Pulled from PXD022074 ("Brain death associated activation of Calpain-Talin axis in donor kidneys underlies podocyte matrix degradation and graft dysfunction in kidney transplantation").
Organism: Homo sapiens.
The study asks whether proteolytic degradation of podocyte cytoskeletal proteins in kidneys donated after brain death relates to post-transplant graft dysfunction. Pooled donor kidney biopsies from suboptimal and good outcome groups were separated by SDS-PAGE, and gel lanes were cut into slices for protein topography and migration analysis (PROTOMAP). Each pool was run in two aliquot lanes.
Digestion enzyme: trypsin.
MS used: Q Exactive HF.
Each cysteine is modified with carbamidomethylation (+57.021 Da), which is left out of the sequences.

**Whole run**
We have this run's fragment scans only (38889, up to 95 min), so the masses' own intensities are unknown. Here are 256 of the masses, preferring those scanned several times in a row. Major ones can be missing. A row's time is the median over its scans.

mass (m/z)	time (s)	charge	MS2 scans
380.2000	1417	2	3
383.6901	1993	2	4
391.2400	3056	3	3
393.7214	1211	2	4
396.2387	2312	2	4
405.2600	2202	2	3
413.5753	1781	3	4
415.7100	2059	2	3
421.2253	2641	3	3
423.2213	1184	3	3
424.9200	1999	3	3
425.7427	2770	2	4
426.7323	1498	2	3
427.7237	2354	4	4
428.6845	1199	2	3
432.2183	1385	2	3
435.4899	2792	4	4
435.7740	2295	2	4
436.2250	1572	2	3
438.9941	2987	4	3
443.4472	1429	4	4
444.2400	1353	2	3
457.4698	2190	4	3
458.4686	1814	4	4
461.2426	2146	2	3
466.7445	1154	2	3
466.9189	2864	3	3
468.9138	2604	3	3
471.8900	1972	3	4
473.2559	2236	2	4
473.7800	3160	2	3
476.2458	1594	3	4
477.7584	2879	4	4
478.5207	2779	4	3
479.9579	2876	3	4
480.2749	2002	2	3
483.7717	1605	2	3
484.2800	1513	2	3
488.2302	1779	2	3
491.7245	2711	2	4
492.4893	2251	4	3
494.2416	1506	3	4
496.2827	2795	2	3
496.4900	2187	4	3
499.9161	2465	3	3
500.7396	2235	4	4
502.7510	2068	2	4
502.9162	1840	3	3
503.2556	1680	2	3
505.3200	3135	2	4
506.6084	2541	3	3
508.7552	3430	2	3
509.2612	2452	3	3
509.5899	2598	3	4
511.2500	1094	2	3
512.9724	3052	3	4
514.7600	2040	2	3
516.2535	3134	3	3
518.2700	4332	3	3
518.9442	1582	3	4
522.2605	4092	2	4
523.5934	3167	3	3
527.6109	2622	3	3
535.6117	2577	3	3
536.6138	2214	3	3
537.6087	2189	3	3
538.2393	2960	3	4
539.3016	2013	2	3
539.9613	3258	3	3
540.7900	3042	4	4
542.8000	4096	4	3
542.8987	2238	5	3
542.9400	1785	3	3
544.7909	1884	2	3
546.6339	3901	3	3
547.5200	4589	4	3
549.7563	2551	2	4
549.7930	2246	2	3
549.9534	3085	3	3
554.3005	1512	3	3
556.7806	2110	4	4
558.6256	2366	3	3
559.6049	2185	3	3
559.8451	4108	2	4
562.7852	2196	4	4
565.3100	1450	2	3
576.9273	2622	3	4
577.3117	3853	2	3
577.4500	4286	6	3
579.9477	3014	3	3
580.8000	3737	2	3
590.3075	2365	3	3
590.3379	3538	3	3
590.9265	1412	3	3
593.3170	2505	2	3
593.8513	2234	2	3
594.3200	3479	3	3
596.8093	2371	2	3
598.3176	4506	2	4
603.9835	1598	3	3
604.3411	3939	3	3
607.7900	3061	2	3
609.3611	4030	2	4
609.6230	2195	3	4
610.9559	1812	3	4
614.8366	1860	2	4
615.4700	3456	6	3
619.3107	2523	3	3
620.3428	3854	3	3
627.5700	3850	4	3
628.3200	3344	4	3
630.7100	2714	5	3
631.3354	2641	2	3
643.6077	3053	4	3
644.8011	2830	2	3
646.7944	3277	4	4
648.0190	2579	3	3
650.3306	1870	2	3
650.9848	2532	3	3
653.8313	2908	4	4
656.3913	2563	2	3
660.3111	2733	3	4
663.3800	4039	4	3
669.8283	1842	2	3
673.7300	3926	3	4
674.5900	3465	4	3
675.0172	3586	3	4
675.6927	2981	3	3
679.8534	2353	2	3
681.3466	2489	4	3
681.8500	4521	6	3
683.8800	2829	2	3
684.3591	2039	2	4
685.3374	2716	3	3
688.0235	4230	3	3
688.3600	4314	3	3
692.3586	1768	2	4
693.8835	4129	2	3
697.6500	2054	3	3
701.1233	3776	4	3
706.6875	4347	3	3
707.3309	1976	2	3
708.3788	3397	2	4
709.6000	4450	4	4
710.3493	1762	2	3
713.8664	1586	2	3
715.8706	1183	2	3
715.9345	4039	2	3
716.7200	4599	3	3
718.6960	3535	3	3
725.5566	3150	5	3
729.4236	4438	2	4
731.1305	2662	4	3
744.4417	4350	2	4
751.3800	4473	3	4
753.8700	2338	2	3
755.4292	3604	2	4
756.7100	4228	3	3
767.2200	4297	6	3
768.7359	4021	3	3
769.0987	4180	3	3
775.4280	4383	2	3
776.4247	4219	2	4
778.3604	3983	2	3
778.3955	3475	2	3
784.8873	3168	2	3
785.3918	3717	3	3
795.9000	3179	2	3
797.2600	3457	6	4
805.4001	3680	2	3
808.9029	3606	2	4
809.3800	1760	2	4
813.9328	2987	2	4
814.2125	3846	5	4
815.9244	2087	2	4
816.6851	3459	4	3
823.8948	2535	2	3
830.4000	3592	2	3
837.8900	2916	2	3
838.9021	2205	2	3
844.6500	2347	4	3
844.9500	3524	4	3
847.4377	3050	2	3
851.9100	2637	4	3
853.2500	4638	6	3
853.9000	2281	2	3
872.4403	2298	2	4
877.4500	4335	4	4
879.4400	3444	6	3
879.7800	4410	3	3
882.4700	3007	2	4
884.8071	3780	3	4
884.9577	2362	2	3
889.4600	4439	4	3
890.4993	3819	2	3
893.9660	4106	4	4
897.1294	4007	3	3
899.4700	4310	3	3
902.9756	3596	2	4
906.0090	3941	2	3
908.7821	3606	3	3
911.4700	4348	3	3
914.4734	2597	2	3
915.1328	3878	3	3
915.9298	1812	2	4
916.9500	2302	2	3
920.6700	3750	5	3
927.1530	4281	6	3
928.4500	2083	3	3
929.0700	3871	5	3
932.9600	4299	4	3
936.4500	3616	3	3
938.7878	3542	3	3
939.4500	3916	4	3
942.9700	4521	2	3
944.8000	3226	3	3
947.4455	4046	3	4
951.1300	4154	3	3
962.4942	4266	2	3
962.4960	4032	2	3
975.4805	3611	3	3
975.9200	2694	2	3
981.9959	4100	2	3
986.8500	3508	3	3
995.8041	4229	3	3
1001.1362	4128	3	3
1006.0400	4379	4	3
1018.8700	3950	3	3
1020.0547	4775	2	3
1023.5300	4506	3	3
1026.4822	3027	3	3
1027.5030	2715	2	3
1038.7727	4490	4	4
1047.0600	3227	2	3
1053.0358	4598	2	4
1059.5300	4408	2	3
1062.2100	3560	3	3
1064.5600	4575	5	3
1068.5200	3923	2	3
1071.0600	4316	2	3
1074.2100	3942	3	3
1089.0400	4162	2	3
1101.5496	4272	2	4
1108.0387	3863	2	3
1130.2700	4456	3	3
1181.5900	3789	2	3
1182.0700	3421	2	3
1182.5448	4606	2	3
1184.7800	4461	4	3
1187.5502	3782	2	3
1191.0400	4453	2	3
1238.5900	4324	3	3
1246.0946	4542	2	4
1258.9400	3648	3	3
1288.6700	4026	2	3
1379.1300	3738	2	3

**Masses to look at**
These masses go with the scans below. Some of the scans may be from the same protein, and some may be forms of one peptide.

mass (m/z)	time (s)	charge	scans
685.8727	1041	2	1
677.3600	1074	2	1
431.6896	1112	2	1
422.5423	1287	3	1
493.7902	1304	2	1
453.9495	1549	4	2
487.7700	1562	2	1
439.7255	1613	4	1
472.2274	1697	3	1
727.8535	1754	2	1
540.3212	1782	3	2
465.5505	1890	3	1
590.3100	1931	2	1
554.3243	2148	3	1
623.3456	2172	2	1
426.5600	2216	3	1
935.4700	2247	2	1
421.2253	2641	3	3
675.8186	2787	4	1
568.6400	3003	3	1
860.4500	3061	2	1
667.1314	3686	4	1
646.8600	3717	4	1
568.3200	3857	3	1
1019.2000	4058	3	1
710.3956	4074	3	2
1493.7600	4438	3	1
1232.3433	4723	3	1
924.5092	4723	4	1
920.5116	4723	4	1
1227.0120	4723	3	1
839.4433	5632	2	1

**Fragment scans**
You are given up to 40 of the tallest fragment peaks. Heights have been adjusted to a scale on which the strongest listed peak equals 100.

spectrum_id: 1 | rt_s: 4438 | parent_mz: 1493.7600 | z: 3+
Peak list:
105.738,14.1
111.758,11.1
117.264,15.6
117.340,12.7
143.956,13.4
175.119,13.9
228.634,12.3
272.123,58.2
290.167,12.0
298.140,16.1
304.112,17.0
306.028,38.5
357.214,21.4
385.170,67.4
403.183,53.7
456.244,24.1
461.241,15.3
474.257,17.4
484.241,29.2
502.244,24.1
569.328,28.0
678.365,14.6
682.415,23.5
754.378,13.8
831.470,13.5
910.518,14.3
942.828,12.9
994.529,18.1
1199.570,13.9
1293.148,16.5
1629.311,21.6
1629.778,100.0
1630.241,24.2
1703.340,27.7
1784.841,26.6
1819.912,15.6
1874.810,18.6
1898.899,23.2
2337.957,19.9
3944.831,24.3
Peptide matches: {"DVGILALEVYFPAQYVDQTDLEKYN(deam)NVEAGKYTVGLGQTR with an M+1 precursor": "40%", "DVGILALEVYFPAQYVDQTDLEKYNN(deam)VEAGKYTVGLGQTR with an M+1 precursor": "35%", "DVGILALEVYFPAQYVDQ(deam)TDLEKYNNVEAGKYTVGLGQTR with an M+1 precursor": "10%"}
From: Hydroxymethylglutaryl-CoA synthase, mitochondrial (HMGCS2, P54868)
What each peak is, assuming the first: 1629.778 y29^2+ | 272.123 b3 | 569.328 b6 | 1703.340 y30^2+ | 1784.841 y31^2+ | 682.415 b7 | 1898.899 y33^2+ | 994.529 y9 | 1293.148 y23^2+ | 461.241 y4 | 910.518 b9 | 175.119 y1 | 831.470 y8

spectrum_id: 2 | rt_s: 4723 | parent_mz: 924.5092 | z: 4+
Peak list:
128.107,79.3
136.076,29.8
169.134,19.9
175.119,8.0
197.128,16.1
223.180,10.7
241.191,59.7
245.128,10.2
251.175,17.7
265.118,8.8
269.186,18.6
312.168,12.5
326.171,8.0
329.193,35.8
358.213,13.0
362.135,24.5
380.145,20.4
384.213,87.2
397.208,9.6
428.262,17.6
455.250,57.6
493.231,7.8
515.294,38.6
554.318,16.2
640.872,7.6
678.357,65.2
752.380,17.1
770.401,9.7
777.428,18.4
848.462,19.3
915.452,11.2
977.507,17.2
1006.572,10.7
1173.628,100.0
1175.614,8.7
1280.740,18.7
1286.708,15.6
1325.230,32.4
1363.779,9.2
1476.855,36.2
Peptide matches: {"(ac)-LLDAVDTYIPVPARDLEKPFLLPVEAVYSVPGR": "90%"}
From: Elongation factor Tu, mitochondrial (TUFM, P49411)
What each peak is: 1173.628 y11 | 384.213 b3 | 128.107 a1 | 678.357 y6 | 241.191 a2 | 455.250 b4 | 515.294 y5 | 329.193 y3 | 136.076 Imm-Y | 362.135 internal-DTY-H2O | 380.145 internal-DTY | 169.134 internal-PV-CO | 848.462 y8 | 269.186 b2 | 777.428 y7 | 251.175 b2-H2O | 428.262 y4 | 977.507 y9 | 752.380 b7-H2O | 554.318 b5 | 197.128 internal-PV | 1286.708 y12 | 358.213 internal-PFL | 312.168 y3-NH3 | 915.452 b8-H2O | 245.128 internal-PF | 770.401 b7 | 397.208 internal-PVEA | 265.118 internal-TY | 326.171 internal-PVE | 175.119 y1 | 493.231 internal-DTYI

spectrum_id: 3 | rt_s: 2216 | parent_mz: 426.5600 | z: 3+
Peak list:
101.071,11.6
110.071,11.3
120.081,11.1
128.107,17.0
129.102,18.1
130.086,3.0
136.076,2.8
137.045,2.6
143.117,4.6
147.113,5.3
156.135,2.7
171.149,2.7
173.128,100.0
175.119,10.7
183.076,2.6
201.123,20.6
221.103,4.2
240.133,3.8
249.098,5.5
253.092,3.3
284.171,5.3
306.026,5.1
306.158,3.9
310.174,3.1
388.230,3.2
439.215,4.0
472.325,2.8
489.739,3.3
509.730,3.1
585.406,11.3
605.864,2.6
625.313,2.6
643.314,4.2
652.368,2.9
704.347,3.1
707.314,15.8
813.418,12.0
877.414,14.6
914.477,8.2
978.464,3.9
Peptide matches: {"TVVTGIEM(ox)FHK": "90%"}
From: Elongation factor Tu, mitochondrial (TUFM, P49411)
What each peak is: 173.128 a2 | 201.123 b2 | 129.102 y1-H2O | 707.314 y5 | 877.414 y7 | 813.418 y7-CH4SO | 110.071 Imm-H | 120.081 Imm-F | 914.477 y8-CH4SO | 147.113 y1 | 284.171 y2 | 643.314 y5-CH4SO | 439.215 y7^2+ | 978.464 y8 | 489.739 y8^2+ | 130.086 y1-NH3

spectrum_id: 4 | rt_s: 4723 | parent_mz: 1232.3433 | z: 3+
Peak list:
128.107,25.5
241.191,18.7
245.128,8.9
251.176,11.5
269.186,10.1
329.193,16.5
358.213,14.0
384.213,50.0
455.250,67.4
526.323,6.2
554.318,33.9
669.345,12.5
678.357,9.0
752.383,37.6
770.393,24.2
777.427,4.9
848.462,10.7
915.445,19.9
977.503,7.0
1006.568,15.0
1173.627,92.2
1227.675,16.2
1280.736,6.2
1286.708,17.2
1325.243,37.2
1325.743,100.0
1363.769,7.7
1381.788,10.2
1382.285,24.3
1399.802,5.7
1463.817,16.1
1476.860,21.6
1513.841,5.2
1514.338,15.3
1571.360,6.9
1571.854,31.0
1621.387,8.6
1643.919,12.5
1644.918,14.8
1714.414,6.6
Same neutral mass as scan 2, at another charge and at about the same time. The peaks in common include scan 2's b7, y3, y6, y7, y8, y9, y11 and y12.
Peptide matches: {"(ac)-LLDAVDTYIPVPARDLEKPFLLPVEAVYSVPGR": "90%"}
From: Elongation factor Tu, mitochondrial (TUFM, P49411)
What each peak is: 1325.743 y24^2+ isotope | 1173.627 y11 | 455.250 b4 | 384.213 b3 | 752.383 b7-H2O | 1325.243 y24^2+ | 554.318 b5 | 128.107 a1 | 1382.285 y25^2+ isotope | 770.393 b7 | 915.445 b8-H2O | 241.191 a2 | 1286.708 y12 | 329.193 y3 | 1514.338 y27^2+ isotope | 1644.918 y15 isotope | 358.213 internal-PFL | 1643.919 y15 | 669.345 b6 | 251.176 b2-H2O | 848.462 y8 | 1381.788 y25^2+ | 269.186 b2 | 678.357 y6 | 245.128 internal-PF | 977.503 y9 | 1571.360 y28^2+ | 526.323 a5 | 1399.802 y13 | 1513.841 y27^2+ | 777.427 y7

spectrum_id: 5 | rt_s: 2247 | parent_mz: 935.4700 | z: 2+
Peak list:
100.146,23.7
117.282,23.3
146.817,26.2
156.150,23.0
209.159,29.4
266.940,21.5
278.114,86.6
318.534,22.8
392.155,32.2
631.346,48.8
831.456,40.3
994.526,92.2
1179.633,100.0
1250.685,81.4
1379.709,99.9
Peptide matches: {"YNNVEAGKYTVGLGQTR": "90%"}
From: Hydroxymethylglutaryl-CoA synthase, mitochondrial (HMGCS2, P54868)
What each peak is: 1179.633 y11 | 1379.709 y13 | 994.526 y9 | 278.114 b2 | 1250.685 y12 | 631.346 y6 | 831.456 y8 | 392.155 b3

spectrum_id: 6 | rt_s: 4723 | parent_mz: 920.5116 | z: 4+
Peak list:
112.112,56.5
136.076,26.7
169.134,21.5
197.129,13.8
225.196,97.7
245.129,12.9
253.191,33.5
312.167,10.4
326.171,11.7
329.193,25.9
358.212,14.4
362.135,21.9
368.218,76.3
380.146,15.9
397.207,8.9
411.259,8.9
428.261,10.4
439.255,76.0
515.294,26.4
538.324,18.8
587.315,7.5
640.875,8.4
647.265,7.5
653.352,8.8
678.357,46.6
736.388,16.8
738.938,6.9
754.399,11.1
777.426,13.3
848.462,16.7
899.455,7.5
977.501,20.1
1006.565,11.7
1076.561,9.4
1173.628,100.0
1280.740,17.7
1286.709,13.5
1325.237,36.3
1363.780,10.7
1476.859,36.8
Relative to scan 2, this peptide measures about 15.99 Da lighter. The peaks in common include that scan's y4, y5, y6, y7, y8, y9, y11 and y12. Shifted by that mass: scan 2's b2 to 253.191, b3 to 368.218, b4 to 439.255, b5 to 538.324, b7 to 754.399.
Peptide matches: {"(+26)-LLDAVDTYIPVPARDLEKPFLLPVEAVYSVPGR": "90%"}
From: Elongation factor Tu, mitochondrial (TUFM, P49411)
What each peak is: 1173.628 y11 | 225.196 a2 | 368.218 b3 | 439.255 b4 | 112.112 a1 | 678.357 y6 | 1325.237 y24^2+ | 253.191 b2 | 136.076 Imm-Y | 515.294 y5 | 329.193 y3 | 362.135 internal-DTY-H2O | 169.134 internal-PV-CO | 977.501 y9 | 538.324 b5 | 736.388 b7-H2O | 848.462 y8 | 380.146 internal-DTY | 358.212 internal-PFL | 197.129 internal-PV | 1286.709 y12 | 777.426 y7 | 245.129 internal-PF | 326.171 internal-PVE | 754.399 b7 | 312.167 y3-NH3 | 428.261 y4 | 411.259 a4 | 397.207 internal-PVEA | 653.352 b6 | 587.315 y11^2+ | 899.455 b8-H2O

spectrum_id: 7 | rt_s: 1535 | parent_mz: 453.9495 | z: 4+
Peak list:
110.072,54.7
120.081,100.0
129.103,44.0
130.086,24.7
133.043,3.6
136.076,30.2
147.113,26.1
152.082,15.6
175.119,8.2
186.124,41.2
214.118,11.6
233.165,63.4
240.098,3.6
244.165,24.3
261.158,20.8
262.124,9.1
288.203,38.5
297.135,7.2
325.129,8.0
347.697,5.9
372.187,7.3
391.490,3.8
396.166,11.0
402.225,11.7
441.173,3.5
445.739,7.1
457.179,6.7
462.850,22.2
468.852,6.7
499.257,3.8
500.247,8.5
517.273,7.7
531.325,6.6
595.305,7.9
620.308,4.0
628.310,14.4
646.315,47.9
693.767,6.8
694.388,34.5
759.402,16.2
Peptide matches: {"(ac)-HYAHTDCPGHADYVK": "30%", "none of these": "70%"}
From: Elongation factor Tu, mitochondrial (TUFM, P49411), if the peptide is right
What each peak is: 110.072 Imm-H | 129.103 y1-H2O | 136.076 Imm-Y | 147.113 y1 | 130.086 y1-NH3 | 152.082 a1 | 396.166 b3-H2O | 325.129 b2-H2O | 595.305 y5 | 693.767 b12-H2O^2+ | 468.852 b12^3+ | 133.043 Imm-C(cam)

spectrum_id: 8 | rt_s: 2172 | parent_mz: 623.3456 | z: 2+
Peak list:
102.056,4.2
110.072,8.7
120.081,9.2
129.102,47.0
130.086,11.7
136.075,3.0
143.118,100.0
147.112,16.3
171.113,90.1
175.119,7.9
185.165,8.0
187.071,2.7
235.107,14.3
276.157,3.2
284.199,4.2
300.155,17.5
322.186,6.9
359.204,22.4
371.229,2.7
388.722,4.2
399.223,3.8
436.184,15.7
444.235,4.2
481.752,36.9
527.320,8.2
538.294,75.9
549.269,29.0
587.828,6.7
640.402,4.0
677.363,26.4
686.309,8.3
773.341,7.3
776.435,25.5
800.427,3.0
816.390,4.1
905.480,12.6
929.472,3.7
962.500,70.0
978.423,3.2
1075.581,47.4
Peptide matches: {"AVLGEVKLCEK": "99%"}
From: Elongation factor 1-gamma (EEF1G, P26641)
What each peak is: 143.118 a2 | 171.113 b2 | 538.294 y9^2+ | 962.500 y8 | 1075.581 y9 | 129.102 y1-H2O | 481.752 y8^2+ | 549.269 y4 | 677.363 y5 | 776.435 y6 | 300.155 internal-LGE | 147.112 y1 | 436.184 y3 | 905.480 y7 | 130.086 y1-NH3 | 587.828 y10^2+ | 388.722 y6^2+ | 444.235 y7-H2O^2+ | 102.056 Imm-E | 284.199 b3 | 399.223 internal-VLGE | 276.157 y2 | 187.071 internal-GE

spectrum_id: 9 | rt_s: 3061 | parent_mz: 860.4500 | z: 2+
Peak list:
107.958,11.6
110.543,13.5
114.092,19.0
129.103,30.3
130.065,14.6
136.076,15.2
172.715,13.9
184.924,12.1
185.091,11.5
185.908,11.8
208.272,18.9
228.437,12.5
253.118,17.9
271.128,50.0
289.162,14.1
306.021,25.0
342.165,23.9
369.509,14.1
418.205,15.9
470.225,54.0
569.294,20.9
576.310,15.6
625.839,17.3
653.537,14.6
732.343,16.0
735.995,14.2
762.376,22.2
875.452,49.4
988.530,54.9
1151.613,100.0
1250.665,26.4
Peptide matches: {"(ac)-VEAQVYILSKEEGGR": "90%"}
From: Elongation factor Tu, mitochondrial (TUFM, P49411)
What each peak is: 1151.613 y10 | 988.530 y9 | 470.225 b4 | 271.128 b2 | 875.452 y8 | 1250.665 y11 | 342.165 b3 | 762.376 y7 | 569.294 b5 | 114.092 a1 | 253.118 b2-H2O | 625.839 y11^2+ | 732.343 b6 | 418.205 y4 | 576.310 y10^2+ | 136.076 Imm-Y | 289.162 y3

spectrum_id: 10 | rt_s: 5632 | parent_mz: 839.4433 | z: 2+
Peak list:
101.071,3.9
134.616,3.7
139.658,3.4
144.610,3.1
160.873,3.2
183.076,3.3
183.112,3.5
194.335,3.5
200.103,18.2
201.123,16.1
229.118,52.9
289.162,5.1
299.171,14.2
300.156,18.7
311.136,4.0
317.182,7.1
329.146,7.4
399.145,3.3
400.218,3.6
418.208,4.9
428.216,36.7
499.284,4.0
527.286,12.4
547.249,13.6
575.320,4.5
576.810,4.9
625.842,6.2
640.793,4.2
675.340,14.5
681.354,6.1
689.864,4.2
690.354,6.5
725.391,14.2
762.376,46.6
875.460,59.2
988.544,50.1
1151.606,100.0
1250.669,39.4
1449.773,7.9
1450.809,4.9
Relative to scan 9, this peptide measures about 42.01 Da lighter. Recurring here: that scan's y3, y4, y7, y8, y9, y10, y11 and y11^2+. Shifted by that mass: that scan's b2 to 229.118, b3 to 300.156, b4 to 428.216, b5 to 527.286.
Peptide matches: {"VEAQVYILSKEEGGR": "99%"}
From: Elongation factor Tu, mitochondrial (TUFM, P49411)
What each peak is: 1151.606 y10 | 875.460 y8 | 229.118 b2 | 988.544 y9 | 762.376 y7 | 1250.669 y11 | 428.216 b4 | 300.156 b3 | 200.103 internal-AQ | 201.123 a2 | 675.340 y6 | 725.391 y13^2+ | 299.171 internal-AQV | 547.249 y5 | 527.286 b5 | 1449.773 y13 | 329.146 internal-EAQ | 690.354 b6 | 625.842 y11^2+ | 681.354 y12-NH3^2+ | 289.162 y3 | 418.208 y4 | 689.864 y12^2+ | 311.136 internal-EAQ-H2O | 101.071 Imm-Q | 400.218 a4

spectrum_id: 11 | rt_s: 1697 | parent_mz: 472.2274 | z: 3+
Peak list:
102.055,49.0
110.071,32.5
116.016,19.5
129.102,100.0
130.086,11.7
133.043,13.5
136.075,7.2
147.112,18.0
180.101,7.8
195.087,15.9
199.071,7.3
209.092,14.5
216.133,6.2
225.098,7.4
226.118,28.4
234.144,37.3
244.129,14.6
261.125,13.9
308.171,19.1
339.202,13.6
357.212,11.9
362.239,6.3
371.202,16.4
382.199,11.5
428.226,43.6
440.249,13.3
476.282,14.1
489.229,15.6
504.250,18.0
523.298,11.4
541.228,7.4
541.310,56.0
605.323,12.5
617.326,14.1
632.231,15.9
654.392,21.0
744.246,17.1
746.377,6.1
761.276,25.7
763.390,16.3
Peptide matches: {"(ac)-KGDECELLGHSK": "65%", "none of these": "35%"}
From: Elongation factor Tu, mitochondrial (TUFM, P49411), if the peptide is right
What each peak is: 129.102 y1-H2O | 541.310 y5 | 102.055 Imm-E | 428.226 y4 | 234.144 y2 | 110.071 Imm-H | 761.276 b6 | 654.392 y6 | 308.171 internal-LGH | 147.112 y1 | 744.246 b6-NH3 | 371.202 y3 | 632.231 b5 | 133.043 Imm-C(cam) | 130.086 y1-NH3 | 523.298 y5-H2O | 216.133 y2-H2O

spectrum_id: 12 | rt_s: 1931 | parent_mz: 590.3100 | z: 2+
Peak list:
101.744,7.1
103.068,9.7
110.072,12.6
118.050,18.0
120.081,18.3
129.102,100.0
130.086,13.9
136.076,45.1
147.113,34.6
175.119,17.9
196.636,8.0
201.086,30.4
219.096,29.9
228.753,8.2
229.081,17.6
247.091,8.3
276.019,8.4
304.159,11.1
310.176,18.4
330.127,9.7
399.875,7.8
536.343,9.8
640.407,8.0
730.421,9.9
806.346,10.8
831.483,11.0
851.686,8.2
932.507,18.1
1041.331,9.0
Peptide matches: unknown

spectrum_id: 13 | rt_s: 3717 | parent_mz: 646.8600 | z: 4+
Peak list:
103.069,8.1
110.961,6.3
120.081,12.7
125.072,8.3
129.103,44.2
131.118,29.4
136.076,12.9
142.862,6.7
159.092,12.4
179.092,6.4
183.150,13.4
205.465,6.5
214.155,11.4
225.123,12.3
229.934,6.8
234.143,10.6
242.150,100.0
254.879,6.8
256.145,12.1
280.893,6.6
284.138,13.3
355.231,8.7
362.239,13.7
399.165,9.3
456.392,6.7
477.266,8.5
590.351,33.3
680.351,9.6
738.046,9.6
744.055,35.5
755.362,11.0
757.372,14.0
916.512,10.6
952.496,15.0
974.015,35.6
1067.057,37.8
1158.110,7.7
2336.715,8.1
Peptide matches: {"IQLPWDSVGRLEVGTETIIDKSK": "90%"}
From: Hydroxymethylglutaryl-CoA synthase, mitochondrial (HMGCS2, P54868)
What each peak is: 242.150 b2 | 129.103 y1-H2O | 1067.057 y19^2+ | 974.015 y18^2+ | 744.055 y20^3+ | 590.351 y5 | 362.239 y3 | 284.138 internal-PW | 159.092 Imm-W | 225.123 b2-NH3 | 256.145 internal-PW-CO | 214.155 a2 | 234.143 y2 | 916.512 y17^2+ | 399.165 internal-PWD | 355.231 b3 | 477.266 y4

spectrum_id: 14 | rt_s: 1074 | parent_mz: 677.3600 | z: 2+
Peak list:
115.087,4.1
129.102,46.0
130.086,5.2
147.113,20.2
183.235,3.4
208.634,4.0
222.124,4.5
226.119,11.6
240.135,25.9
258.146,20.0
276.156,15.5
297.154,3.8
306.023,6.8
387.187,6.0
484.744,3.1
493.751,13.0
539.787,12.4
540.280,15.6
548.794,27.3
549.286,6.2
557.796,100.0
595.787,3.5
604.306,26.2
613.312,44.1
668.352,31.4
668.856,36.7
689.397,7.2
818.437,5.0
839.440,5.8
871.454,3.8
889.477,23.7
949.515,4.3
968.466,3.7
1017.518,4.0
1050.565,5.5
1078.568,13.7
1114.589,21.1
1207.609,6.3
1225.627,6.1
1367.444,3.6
Peptide matches: {"(pyro)-QKPQAERKEEK": "99%"}
From: Elongation factor 1-gamma (EEF1G, P26641)
What each peak is: 557.796 y9^2+ | 129.102 y1-H2O | 668.856 parent-H2O^2+ isotope | 668.352 parent-H2O^2+ | 548.794 y9-H2O^2+ | 604.306 b10^2+ | 240.135 b2 | 889.477 y7 | 1114.589 y9 | 147.113 y1 | 258.146 y2-H2O | 276.156 y2 | 1078.568 b9 | 539.787 b9^2+ | 226.119 internal-PQ | 689.397 y5 | 1207.609 b10 | 549.286 y9-NH3^2+ | 387.187 y3-H2O | 1050.565 a9 | 130.086 y1-NH3 | 818.437 y6 | 222.124 b2-H2O | 949.515 b8 | 297.154 internal-PQA

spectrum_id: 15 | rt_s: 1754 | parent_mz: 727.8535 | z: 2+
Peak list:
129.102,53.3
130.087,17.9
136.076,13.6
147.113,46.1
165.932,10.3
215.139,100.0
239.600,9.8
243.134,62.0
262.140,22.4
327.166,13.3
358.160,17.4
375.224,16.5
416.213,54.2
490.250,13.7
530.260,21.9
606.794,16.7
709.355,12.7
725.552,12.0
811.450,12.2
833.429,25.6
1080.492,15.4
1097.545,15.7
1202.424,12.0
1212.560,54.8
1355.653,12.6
Peptide matches: {"LEDTYTNKDLDK": "99%"}
From: Hydroxymethylglutaryl-CoA synthase, mitochondrial (HMGCS2, P54868)
What each peak is: 215.139 a2 | 243.134 b2 | 1212.560 y10 | 129.102 y1-H2O | 147.113 y1 | 833.429 y7 | 262.140 y2 | 130.087 y1-NH3 | 358.160 b3 | 606.794 y10^2+ | 375.224 y3 | 1097.545 y9 | 1080.492 b9 | 490.250 y4 | 136.076 Imm-Y

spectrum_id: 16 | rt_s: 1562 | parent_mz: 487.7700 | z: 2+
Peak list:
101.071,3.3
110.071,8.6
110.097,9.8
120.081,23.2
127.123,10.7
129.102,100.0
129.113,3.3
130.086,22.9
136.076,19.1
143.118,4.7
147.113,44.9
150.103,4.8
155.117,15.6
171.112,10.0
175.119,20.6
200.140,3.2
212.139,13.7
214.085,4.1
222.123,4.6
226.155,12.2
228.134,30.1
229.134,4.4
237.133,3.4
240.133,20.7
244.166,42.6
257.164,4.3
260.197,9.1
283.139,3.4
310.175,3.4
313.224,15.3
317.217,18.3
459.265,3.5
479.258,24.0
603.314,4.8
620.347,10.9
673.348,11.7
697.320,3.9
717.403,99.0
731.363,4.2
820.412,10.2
Peptide matches: {"(+26)-KFAETQPK": "90%"}
From: Elongation factor 1-gamma (EEF1G, P26641)
What each peak is: 129.102 y1-H2O | 147.113 y1 | 244.166 y2 | 228.134 y4-H2O^2+ | 479.258 parent-NH3^2+ | 120.081 Imm-F | 130.086 y1-NH3 | 155.117 b1 | 226.155 y2-H2O | 673.348 y6 | 127.123 a1 | 820.412 y7 | 603.314 b5 | 731.363 b6 | 101.071 Imm-Q

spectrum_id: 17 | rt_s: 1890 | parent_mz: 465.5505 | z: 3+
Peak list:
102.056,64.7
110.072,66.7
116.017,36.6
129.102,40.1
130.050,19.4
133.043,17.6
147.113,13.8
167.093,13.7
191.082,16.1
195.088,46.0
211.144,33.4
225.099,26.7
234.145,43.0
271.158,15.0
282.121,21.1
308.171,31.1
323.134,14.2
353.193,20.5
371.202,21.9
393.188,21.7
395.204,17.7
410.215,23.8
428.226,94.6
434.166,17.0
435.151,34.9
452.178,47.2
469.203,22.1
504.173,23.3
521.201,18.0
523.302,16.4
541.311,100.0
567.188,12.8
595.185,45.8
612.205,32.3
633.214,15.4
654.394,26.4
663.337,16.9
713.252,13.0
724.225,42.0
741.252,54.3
Peptide matches: {"KGDECELLGHSK and a sodium ion in place of a proton (+21.982 Da), position not fixed by the fragments": "90%"}
From: Elongation factor Tu, mitochondrial (TUFM, P49411)
What each peak is: 541.311 y5 | 428.226 y4 | 110.072 Imm-H | 102.056 Imm-E | 741.252 b6 | 452.178 b4 | 195.088 internal-GH | 595.185 b5-NH3 | 234.145 y2 | 724.225 b6-NH3 | 129.102 y1-H2O | 435.151 b4-NH3 | 612.205 b5 | 308.171 internal-LGH | 225.099 internal-HS | 654.394 y6 | 410.215 y4-H2O | 371.202 y3 | 282.121 internal-GHS | 353.193 y3-H2O | 395.204 internal-LGHS | 133.043 Imm-C(cam) | 434.166 b4-H2O | 523.302 y5-H2O | 271.158 y5^2+ | 323.134 b3 | 147.113 y1 | 167.093 internal-GH-CO | 713.252 a6

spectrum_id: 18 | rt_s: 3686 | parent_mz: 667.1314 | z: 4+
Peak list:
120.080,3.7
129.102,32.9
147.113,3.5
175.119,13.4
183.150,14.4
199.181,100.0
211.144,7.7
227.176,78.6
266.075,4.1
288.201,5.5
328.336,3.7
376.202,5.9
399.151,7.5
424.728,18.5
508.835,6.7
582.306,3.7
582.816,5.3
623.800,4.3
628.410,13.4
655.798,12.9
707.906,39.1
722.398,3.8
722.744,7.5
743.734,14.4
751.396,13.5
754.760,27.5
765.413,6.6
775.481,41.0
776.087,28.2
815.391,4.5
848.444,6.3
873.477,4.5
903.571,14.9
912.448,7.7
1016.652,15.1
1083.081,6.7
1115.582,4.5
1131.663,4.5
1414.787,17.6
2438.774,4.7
Peptide matches: {"IILPPEKELAM(ox)PGEDLKFNLILR": "99%"}
From: Elongation factor Tu, mitochondrial (TUFM, P49411)
What each peak is: 199.181 a2 | 227.176 b2 | 775.481 y6 | 707.906 y12^2+ | 776.087 y20^3+ | 1414.787 y12 | 1016.652 y8 | 903.571 y7 | 183.150 internal-LP-CO | 743.734 y19^3+ | 175.119 y1 | 628.410 y5 | 211.144 internal-LP | 399.151 internal-PGED | 508.835 y8^2+ | 288.201 y2 | 873.477 y15^2+ | 120.080 Imm-F

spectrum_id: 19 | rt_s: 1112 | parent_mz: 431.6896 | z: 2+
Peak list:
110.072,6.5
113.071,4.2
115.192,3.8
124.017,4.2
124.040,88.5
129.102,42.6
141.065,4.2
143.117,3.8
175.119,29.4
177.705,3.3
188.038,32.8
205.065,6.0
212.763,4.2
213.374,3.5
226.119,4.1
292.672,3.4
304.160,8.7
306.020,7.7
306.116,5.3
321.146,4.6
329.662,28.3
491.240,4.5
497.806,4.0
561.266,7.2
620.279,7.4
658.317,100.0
Peptide matches: {"GM(ox)PQEER": "98%"}
From: Spliceosome RNA helicase DDX39B (DDX39B, Q13838)
What each peak is: 658.317 y5 | 175.119 y1 | 329.662 y5^2+ | 304.160 y2 | 561.266 y4 | 205.065 b2 | 321.146 y5-NH3^2+ | 141.065 b2-CH4SO | 226.119 internal-PQ

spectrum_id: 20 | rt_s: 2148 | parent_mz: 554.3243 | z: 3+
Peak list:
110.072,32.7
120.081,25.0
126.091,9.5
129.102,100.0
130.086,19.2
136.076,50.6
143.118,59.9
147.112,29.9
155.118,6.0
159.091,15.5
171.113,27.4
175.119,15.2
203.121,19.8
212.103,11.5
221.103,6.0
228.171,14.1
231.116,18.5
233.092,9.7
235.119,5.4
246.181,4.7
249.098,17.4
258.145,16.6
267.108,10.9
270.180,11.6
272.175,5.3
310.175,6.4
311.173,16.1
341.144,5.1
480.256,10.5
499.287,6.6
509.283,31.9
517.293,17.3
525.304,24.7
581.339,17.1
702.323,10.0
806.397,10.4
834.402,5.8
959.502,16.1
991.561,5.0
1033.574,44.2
Peptide matches: {"GLVMVKPGSIK(ac)PHQK": "35%", "none of these": "65%"}
From: Elongation factor Tu, mitochondrial (TUFM, P49411), if the peptide is right
What each peak is: 129.102 y1-H2O | 143.118 a2 | 1033.574 y9 | 110.072 Imm-H | 509.283 y4 | 147.112 y1 | 171.113 b2 | 525.304 internal-PGSIK(ac) | 203.121 internal-VM-CO | 130.086 y1-NH3 | 231.116 internal-VM | 517.293 y9^2+ | 581.339 y10^2+ | 258.145 y2-NH3 | 228.171 internal-VK | 270.180 b3 | 126.091 Imm-K(ac)-NH3 | 235.119 internal-PH

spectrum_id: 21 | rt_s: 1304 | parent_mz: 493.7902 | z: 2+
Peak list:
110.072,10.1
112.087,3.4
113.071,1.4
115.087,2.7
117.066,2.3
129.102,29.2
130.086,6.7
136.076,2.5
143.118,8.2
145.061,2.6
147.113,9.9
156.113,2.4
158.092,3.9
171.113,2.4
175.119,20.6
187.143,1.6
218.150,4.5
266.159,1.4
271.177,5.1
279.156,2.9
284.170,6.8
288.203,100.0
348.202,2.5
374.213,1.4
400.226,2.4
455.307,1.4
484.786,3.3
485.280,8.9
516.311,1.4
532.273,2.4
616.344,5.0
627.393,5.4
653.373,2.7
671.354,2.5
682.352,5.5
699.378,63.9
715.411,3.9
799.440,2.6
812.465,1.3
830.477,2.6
Peptide matches: {"GLKREDLR": "95%"}
From: Elongation factor Tu, mitochondrial (TUFM, P49411)
What each peak is: 288.203 y2 | 699.378 b6 | 175.119 y1 | 485.280 parent-NH3^2+ | 143.118 a2 | 682.352 b6-NH3 | 271.177 y2-NH3 | 158.092 y1-NH3 | 112.087 Imm-R-NH3 | 484.786 parent-H2O^2+ | 799.440 y6-NH3 | 171.113 b2 | 400.226 y6-NH3^2+ | 532.273 y4 | 455.307 b4 | 812.465 b7

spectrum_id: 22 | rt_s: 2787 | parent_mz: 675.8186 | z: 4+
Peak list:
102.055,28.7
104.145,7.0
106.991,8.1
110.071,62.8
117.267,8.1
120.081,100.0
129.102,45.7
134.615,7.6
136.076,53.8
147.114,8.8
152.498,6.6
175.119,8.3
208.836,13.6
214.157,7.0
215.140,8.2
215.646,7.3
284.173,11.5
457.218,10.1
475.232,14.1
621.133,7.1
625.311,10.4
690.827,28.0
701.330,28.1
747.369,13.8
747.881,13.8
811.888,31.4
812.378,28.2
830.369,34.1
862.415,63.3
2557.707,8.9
Peptide matches: {"KCVSPEEFTEIMNQREQFYHK": "99%"}
From: Hydroxymethylglutaryl-CoA synthase, mitochondrial (HMGCS2, P54868)
What each peak is: 120.081 Imm-F | 862.415 y13^2+ | 110.071 Imm-H | 136.076 Imm-Y | 129.102 y1-H2O | 830.369 b7 | 811.888 y12^2+ | 102.055 Imm-E | 701.330 b6 | 690.827 y10^2+ | 475.232 b4 | 747.369 y11^2+ | 284.173 y2 | 625.311 y9^2+ | 457.218 b4-H2O | 147.114 y1

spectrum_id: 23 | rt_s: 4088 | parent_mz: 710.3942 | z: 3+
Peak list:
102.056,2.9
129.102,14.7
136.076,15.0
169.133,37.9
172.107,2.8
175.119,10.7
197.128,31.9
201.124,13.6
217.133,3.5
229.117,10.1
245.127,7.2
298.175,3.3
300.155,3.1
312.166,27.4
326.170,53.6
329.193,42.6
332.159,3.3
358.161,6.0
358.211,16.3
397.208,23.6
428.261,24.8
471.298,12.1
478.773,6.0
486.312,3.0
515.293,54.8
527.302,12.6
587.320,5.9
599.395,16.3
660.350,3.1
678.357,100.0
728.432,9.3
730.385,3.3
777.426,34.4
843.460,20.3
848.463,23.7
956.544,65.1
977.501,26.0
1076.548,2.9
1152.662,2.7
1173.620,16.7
Compared with scan 6, the neutral mass is about 1549.86 Da lighter. Recurring here: that scan's y4, y5, y6, y7, y8, y9, y11 and y11^2+.
Peptide matches: {"DLEKPFLLPVEAVYSVPGR": "99%"}
From: Elongation factor Tu, mitochondrial (TUFM, P49411)
What each peak is: 678.357 y6 | 956.544 b8 | 515.293 y5 | 326.170 internal-PVE | 329.193 y3 | 169.133 internal-PV-CO | 777.426 y7 | 197.128 internal-PV | 312.166 y3-NH3 | 977.501 y9 | 428.261 y4 | 848.463 y8 | 397.208 internal-PVEA | 843.460 b7 | 1173.620 y11 | 358.211 internal-PFL | 136.076 Imm-Y | 201.124 a2 | 527.302 b9^2+ | 471.298 internal-PFLL | 175.119 y1 | 229.117 b2 | 245.127 internal-PF | 478.773 b8^2+ | 358.161 b3 | 587.320 y11^2+ | 217.133 internal-PF-CO | 300.155 internal-VEA | 660.350 y6-H2O | 102.056 Imm-E | 1152.662 b10

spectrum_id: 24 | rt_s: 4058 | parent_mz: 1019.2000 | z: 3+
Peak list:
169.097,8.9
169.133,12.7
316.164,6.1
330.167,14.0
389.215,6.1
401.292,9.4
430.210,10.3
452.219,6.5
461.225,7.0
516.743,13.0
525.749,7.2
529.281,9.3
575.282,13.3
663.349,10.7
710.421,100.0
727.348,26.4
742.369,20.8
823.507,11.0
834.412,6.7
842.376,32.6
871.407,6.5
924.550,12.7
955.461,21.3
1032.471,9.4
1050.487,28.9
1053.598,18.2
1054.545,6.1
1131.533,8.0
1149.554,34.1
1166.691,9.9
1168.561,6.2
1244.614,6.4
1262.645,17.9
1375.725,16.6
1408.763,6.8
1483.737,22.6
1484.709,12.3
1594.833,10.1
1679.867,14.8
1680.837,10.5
Peptide matches: {"DTLTKPHPCVLLKLYSDEQWVEVER": "60%", "none of these": "40%"}
From: Copine-6 (CPNE6, O95741), if the peptide is right
What each peak is: 1149.554 b10 | 1050.487 b9 | 1262.645 b11 | 1375.725 b12 | 330.167 b3 | 575.282 b10^2+ | 516.743 b9-H2O^2+ | 1680.837 y13 | 1032.471 b9-H2O | 1131.533 b10-H2O | 525.749 b9^2+ | 1244.614 b11-H2O

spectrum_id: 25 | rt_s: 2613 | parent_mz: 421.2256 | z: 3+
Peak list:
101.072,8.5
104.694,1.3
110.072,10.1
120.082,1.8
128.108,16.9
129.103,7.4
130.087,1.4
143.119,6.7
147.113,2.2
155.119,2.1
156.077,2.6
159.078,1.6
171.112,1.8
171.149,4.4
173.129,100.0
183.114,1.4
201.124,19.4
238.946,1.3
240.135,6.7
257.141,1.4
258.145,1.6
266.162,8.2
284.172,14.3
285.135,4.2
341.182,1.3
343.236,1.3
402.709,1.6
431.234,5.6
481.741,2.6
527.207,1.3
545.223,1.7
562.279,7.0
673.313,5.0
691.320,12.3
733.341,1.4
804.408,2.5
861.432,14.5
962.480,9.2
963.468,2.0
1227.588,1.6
Compared with scan 3, the neutral mass is about 16.00 Da lighter. Recurring here: scan 3's b2, y1 and y2. Moved by the same mass, divided by the ion's charge: scan 3's y5 to 691.320, y8 to 962.480, y8^2+ to 481.741.
Peptide matches: {"TVVTGIEMFHK": "99%"}
From: Elongation factor Tu, mitochondrial (TUFM, P49411)
What each peak is: 173.129 a2 | 201.124 b2 | 861.432 y7 | 284.172 y2 | 691.320 y5 | 110.072 Imm-H | 962.480 y8 | 266.162 y2-H2O | 129.103 y1-H2O | 562.279 y4 | 143.119 internal-GI-CO | 240.135 internal-VTG-H2O | 431.234 y3 | 673.313 y5-H2O | 285.135 internal-FH | 481.741 y8^2+ | 804.408 y6 | 147.113 y1 | 171.112 internal-GI | 120.082 Imm-F | 159.078 internal-TG | 258.145 internal-VTG | 402.709 y6^2+ | 130.087 y1-NH3 | 183.114 b2-H2O | 257.141 internal-FH-CO

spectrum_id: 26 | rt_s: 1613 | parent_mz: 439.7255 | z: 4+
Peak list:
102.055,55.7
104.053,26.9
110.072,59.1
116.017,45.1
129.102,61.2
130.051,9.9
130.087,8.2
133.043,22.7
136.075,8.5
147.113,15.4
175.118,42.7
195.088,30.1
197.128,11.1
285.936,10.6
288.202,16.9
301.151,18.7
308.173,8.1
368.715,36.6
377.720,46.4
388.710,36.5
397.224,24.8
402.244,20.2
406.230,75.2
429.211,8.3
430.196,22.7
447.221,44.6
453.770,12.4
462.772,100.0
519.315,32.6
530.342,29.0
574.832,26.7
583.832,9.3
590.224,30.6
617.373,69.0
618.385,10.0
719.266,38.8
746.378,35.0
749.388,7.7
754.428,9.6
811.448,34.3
Peptide matches: {"KGDECELLGHSKNIR": "99%"}
From: Elongation factor Tu, mitochondrial (TUFM, P49411)
What each peak is: 462.772 y8^2+ | 406.230 y7^2+ | 617.373 y5 | 110.072 Imm-H | 102.055 Imm-E | 377.720 y6^2+ | 175.118 y1 | 719.266 b6 | 368.715 y6-H2O^2+ | 811.448 y7 | 519.315 y9^2+ | 590.224 b5 | 195.088 internal-GH | 530.342 y4 | 574.832 y10-H2O^2+ | 397.224 y7-H2O^2+ | 133.043 Imm-C(cam) | 430.196 b4 | 402.244 y3 | 301.151 b3 | 288.202 y2 | 453.770 y8-H2O^2+ | 754.428 y6 | 583.832 y10^2+ | 308.173 internal-LGH

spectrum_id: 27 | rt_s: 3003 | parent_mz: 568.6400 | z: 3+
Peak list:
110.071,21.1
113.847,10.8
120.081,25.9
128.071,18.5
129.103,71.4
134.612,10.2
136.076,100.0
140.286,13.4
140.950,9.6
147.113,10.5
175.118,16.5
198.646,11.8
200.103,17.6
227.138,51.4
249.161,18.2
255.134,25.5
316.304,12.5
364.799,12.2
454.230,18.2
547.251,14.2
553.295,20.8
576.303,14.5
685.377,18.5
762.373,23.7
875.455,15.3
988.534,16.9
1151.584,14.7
Compared with scan 10, the neutral mass is about 26.03 Da heavier. The peaks in common include that scan's y5, y7, y8, y9 and y10.
Peptide matches: {"(+26)-VEAQVYILSKEEGGR": "85%", "none of these": "15%"}
From: Elongation factor Tu, mitochondrial (TUFM, P49411)
What each peak is: 136.076 Imm-Y | 227.138 a2 | 255.134 b2 | 762.373 y7 | 553.295 b5 | 454.230 b4 | 200.103 internal-AQ | 988.534 y9 | 175.118 y1 | 875.455 y8 | 1151.584 y10 | 576.303 y10^2+ | 547.251 y5

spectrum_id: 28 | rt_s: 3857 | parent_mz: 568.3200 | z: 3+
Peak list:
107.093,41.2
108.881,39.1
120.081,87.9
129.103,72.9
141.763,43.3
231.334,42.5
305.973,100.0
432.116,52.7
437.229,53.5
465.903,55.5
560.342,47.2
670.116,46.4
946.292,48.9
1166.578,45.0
Peptide matches: no confident match

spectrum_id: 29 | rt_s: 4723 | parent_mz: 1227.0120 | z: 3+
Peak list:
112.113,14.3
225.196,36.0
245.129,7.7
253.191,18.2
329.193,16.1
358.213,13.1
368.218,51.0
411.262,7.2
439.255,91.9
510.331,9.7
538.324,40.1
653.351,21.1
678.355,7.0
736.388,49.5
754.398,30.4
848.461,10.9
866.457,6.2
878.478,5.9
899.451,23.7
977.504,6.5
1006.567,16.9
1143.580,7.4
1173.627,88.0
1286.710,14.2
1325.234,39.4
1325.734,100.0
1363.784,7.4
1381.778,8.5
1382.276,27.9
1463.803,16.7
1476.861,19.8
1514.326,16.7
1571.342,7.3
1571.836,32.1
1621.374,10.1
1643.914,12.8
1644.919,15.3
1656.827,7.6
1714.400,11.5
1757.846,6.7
Peptide matches: {"(+26)-LLDAVDTYIPVPARDLEKPFLLPVEAVYSVPGR": "40%", "none of these": "60%"}
From: Elongation factor Tu, mitochondrial (TUFM, P49411), if the peptide is right
What each peak is: 1325.734 y24^2+ isotope | 439.255 b4 | 1173.627 y11 | 368.218 b3 | 736.388 b7-H2O | 538.324 b5 | 1325.234 y24^2+ | 225.196 a2 | 754.398 b7 | 899.451 b8-H2O | 653.351 b6 | 253.191 b2 | 329.193 y3 | 1644.919 y15 isotope | 112.113 a1 | 1286.710 y12 | 358.213 internal-PFL | 1643.914 y15 | 848.461 y8 | 510.331 a5 | 1381.778 y25^2+ | 245.129 internal-PF | 1571.342 y28^2+ | 411.262 a4 | 678.355 y6 | 977.504 y9

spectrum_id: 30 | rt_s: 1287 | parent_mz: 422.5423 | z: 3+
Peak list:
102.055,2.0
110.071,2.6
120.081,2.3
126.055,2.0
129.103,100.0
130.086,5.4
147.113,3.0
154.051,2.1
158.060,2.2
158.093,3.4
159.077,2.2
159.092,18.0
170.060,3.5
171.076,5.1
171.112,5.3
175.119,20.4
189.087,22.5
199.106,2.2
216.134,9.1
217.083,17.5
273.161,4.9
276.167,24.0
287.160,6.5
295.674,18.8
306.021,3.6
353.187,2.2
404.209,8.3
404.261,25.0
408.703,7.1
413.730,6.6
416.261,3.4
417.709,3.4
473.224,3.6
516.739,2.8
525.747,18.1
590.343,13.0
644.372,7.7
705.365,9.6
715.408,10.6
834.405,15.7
Peptide matches: {"SKSEEDWKTR": "99%"}
From: Oxysterol-binding protein-related protein 1 (OSBPL1A, Q9BXW6)
What each peak is: 404.261 y3 | 276.167 y2 | 189.087 internal-SE-CO | 175.119 y1 | 295.674 y4^2+ | 525.747 y8^2+ | 159.092 Imm-W | 217.083 internal-SE | 834.405 y6 | 590.343 y4 | 705.365 y5 | 216.134 b2 | 408.703 y6-H2O^2+ | 287.160 y4-NH3^2+ | 473.224 y7-H2O^2+ | 417.709 y6^2+ | 158.093 y1-NH3 | 516.739 y8-H2O^2+ | 353.187 y5^2+ | 199.106 b2-NH3 | 102.055 Imm-E

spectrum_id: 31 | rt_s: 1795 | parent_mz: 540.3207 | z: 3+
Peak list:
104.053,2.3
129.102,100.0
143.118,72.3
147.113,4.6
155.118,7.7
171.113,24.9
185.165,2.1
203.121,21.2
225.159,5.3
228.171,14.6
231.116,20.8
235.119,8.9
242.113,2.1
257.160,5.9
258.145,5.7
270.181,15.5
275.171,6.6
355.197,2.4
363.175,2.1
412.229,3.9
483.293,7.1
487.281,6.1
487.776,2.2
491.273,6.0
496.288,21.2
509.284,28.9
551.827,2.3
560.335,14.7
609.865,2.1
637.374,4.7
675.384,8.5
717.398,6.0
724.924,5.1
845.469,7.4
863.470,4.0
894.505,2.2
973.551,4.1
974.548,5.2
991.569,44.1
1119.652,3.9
Peptide matches: {"GLVMVKPGSIKPHQK": "99%"}
From: Elongation factor Tu, mitochondrial (TUFM, P49411)
What each peak is: 129.102 y1-H2O | 143.118 a2 | 991.569 y9 | 509.284 y4 | 171.113 b2 | 203.121 internal-VM-CO | 496.288 y9^2+ | 231.116 internal-VM | 270.181 b3 | 560.335 y10^2+ | 228.171 internal-VK | 235.119 internal-PH | 675.384 y12^2+ | 483.293 internal-PGSIK | 275.171 y2 | 487.281 y9-H2O^2+ | 491.273 y4-H2O | 257.160 y2-H2O | 258.145 y2-NH3 | 974.548 y9-NH3 | 724.924 y13^2+ | 637.374 y5 | 147.113 y1 | 973.551 y9-H2O | 412.229 y3 | 1119.652 y10 | 355.197 internal-PGSI | 104.053 Imm-M | 551.827 y10-NH3^2+ | 894.505 y8 | 487.776 y9-NH3^2+ | 363.175 internal-PHQ | 609.865 y11^2+ | 242.113 internal-PGS

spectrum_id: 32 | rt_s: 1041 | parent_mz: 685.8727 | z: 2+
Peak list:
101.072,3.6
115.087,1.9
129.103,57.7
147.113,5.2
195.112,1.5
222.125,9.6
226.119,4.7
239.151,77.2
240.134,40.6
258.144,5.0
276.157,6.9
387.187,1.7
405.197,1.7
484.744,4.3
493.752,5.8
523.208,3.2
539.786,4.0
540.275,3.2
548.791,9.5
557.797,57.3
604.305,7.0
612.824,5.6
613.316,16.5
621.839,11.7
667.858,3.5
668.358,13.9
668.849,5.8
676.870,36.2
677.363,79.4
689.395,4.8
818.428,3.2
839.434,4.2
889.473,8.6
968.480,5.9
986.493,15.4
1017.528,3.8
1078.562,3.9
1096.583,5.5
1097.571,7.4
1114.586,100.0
Relative to scan 14, this peptide measures about 17.03 Da heavier. Shared peaks include scan 14's y1, y2, y5, y6, y7, y9 and y9^2+. Shifted by that mass, divided by the ion's charge: that scan's b10^2+ to 612.824.
Peptide matches: {"QKPQAERKEEK": "99%"}
From: Elongation factor 1-gamma (EEF1G, P26641)
What each peak is: 1114.586 y9 | 677.363 parent-NH3^2+ | 239.151 b2-H2O | 129.103 y1-H2O | 557.797 y9^2+ | 240.134 b2-NH3 | 676.870 parent-H2O^2+ | 621.839 y10^2+ | 548.791 y9-H2O^2+ | 889.473 y7 | 1097.571 y9-NH3 | 604.305 b10-NH3^2+ | 276.157 y2 | 612.824 b10^2+ | 1096.583 y9-H2O | 147.113 y1 | 258.144 y2-H2O | 689.395 y5 | 226.119 internal-PQ | 539.786 b9-NH3^2+ | 1078.562 b9-NH3 | 1017.528 y8 | 101.072 a1 | 818.428 y6 | 405.197 y3 | 387.187 y3-H2O

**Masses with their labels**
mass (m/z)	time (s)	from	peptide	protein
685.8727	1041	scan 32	QKPQAERKEEK	EEF1G
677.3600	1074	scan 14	(pyro)-QKPQAERKEEK	EEF1G
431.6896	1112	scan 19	GM(ox)PQEER	DDX39B
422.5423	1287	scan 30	SKSEEDWKTR	OSBPL1A
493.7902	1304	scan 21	GLKREDLR	TUFM
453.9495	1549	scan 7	(ac)-HYAHTDCPGHADYVK (only a guess)	TUFM, if the peptide is right
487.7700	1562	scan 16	(+26)-KFAETQPK	EEF1G
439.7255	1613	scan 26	KGDECELLGHSKNIR	TUFM
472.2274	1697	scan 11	(ac)-KGDECELLGHSK (uncertain)	TUFM, if the peptide is right
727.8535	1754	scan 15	LEDTYTNKDLDK	HMGCS2
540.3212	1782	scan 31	GLVMVKPGSIKPHQK	TUFM
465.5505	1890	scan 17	KGDECELLGHSK with a sodium ion in place of a proton (+21.982 Da) (unlocalised)	TUFM
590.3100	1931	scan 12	unknown	-
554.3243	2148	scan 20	GLVMVKPGSIK(ac)PHQK (only a guess)	TUFM, if the peptide is right
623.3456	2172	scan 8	AVLGEVKLCEK	EEF1G
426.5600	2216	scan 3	TVVTGIEM(ox)FHK	TUFM
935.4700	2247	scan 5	YNNVEAGKYTVGLGQTR	HMGCS2
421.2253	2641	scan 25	TVVTGIEMFHK	TUFM
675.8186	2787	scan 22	KCVSPEEFTEIMNQREQFYHK	HMGCS2
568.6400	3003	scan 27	(+26)-VEAQVYILSKEEGGR	TUFM
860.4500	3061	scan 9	(ac)-VEAQVYILSKEEGGR	TUFM
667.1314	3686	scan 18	IILPPEKELAM(ox)PGEDLKFNLILR	TUFM
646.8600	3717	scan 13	IQLPWDSVGRLEVGTETIIDKSK	HMGCS2
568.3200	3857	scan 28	unknown	-
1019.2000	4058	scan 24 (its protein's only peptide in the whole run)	DTLTKPHPCVLLKLYSDEQWVEVER (uncertain)	CPNE6, if the peptide is right (rests on one peptide)
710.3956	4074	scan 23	DLEKPFLLPVEAVYSVPGR	TUFM
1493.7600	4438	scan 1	DVGILALEVYFPAQYVDQTDLEKYN(deam)NVEAGKYTVGLGQTR with an M+1 precursor (uncertain)	HMGCS2
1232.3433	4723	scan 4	(ac)-LLDAVDTYIPVPARDLEKPFLLPVEAVYSVPGR	TUFM
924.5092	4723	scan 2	(ac)-LLDAVDTYIPVPARDLEKPFLLPVEAVYSVPGR	TUFM
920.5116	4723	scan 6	(+26)-LLDAVDTYIPVPARDLEKPFLLPVEAVYSVPGR	TUFM
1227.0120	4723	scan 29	(+26)-LLDAVDTYIPVPARDLEKPFLLPVEAVYSVPGR (only a guess)	TUFM, if the peptide is right
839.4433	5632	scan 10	VEAQVYILSKEEGGR	TUFM

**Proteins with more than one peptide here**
- Scans 1, 5, 13, 15 and 22: 5 peptides of Hydroxymethylglutaryl-CoA synthase, mitochondrial (HMGCS2, P54868). These scans cover residues 53-92, 117-139, 343-354 and 453-473 of its 508 residues.
- Scans 2, 3, 4, 6, 9, 10, 17, 18, 21, 23, 25, 26, 27 and 31: 9 peptides of Elongation factor Tu, mitochondrial (TUFM, P49411). These scans cover residues 242-274, 289-314, 331-338, 340-369 and 392-414 of its 455 residues. Scans 7, 11, 20 and 29 may belong here too.
- Scans 8, 14, 16 and 32: 3 peptides of Elongation factor 1-gamma (EEF1G, P26641). These scans cover residues 202-212, 220-227 and 242-252 of its 437 residues.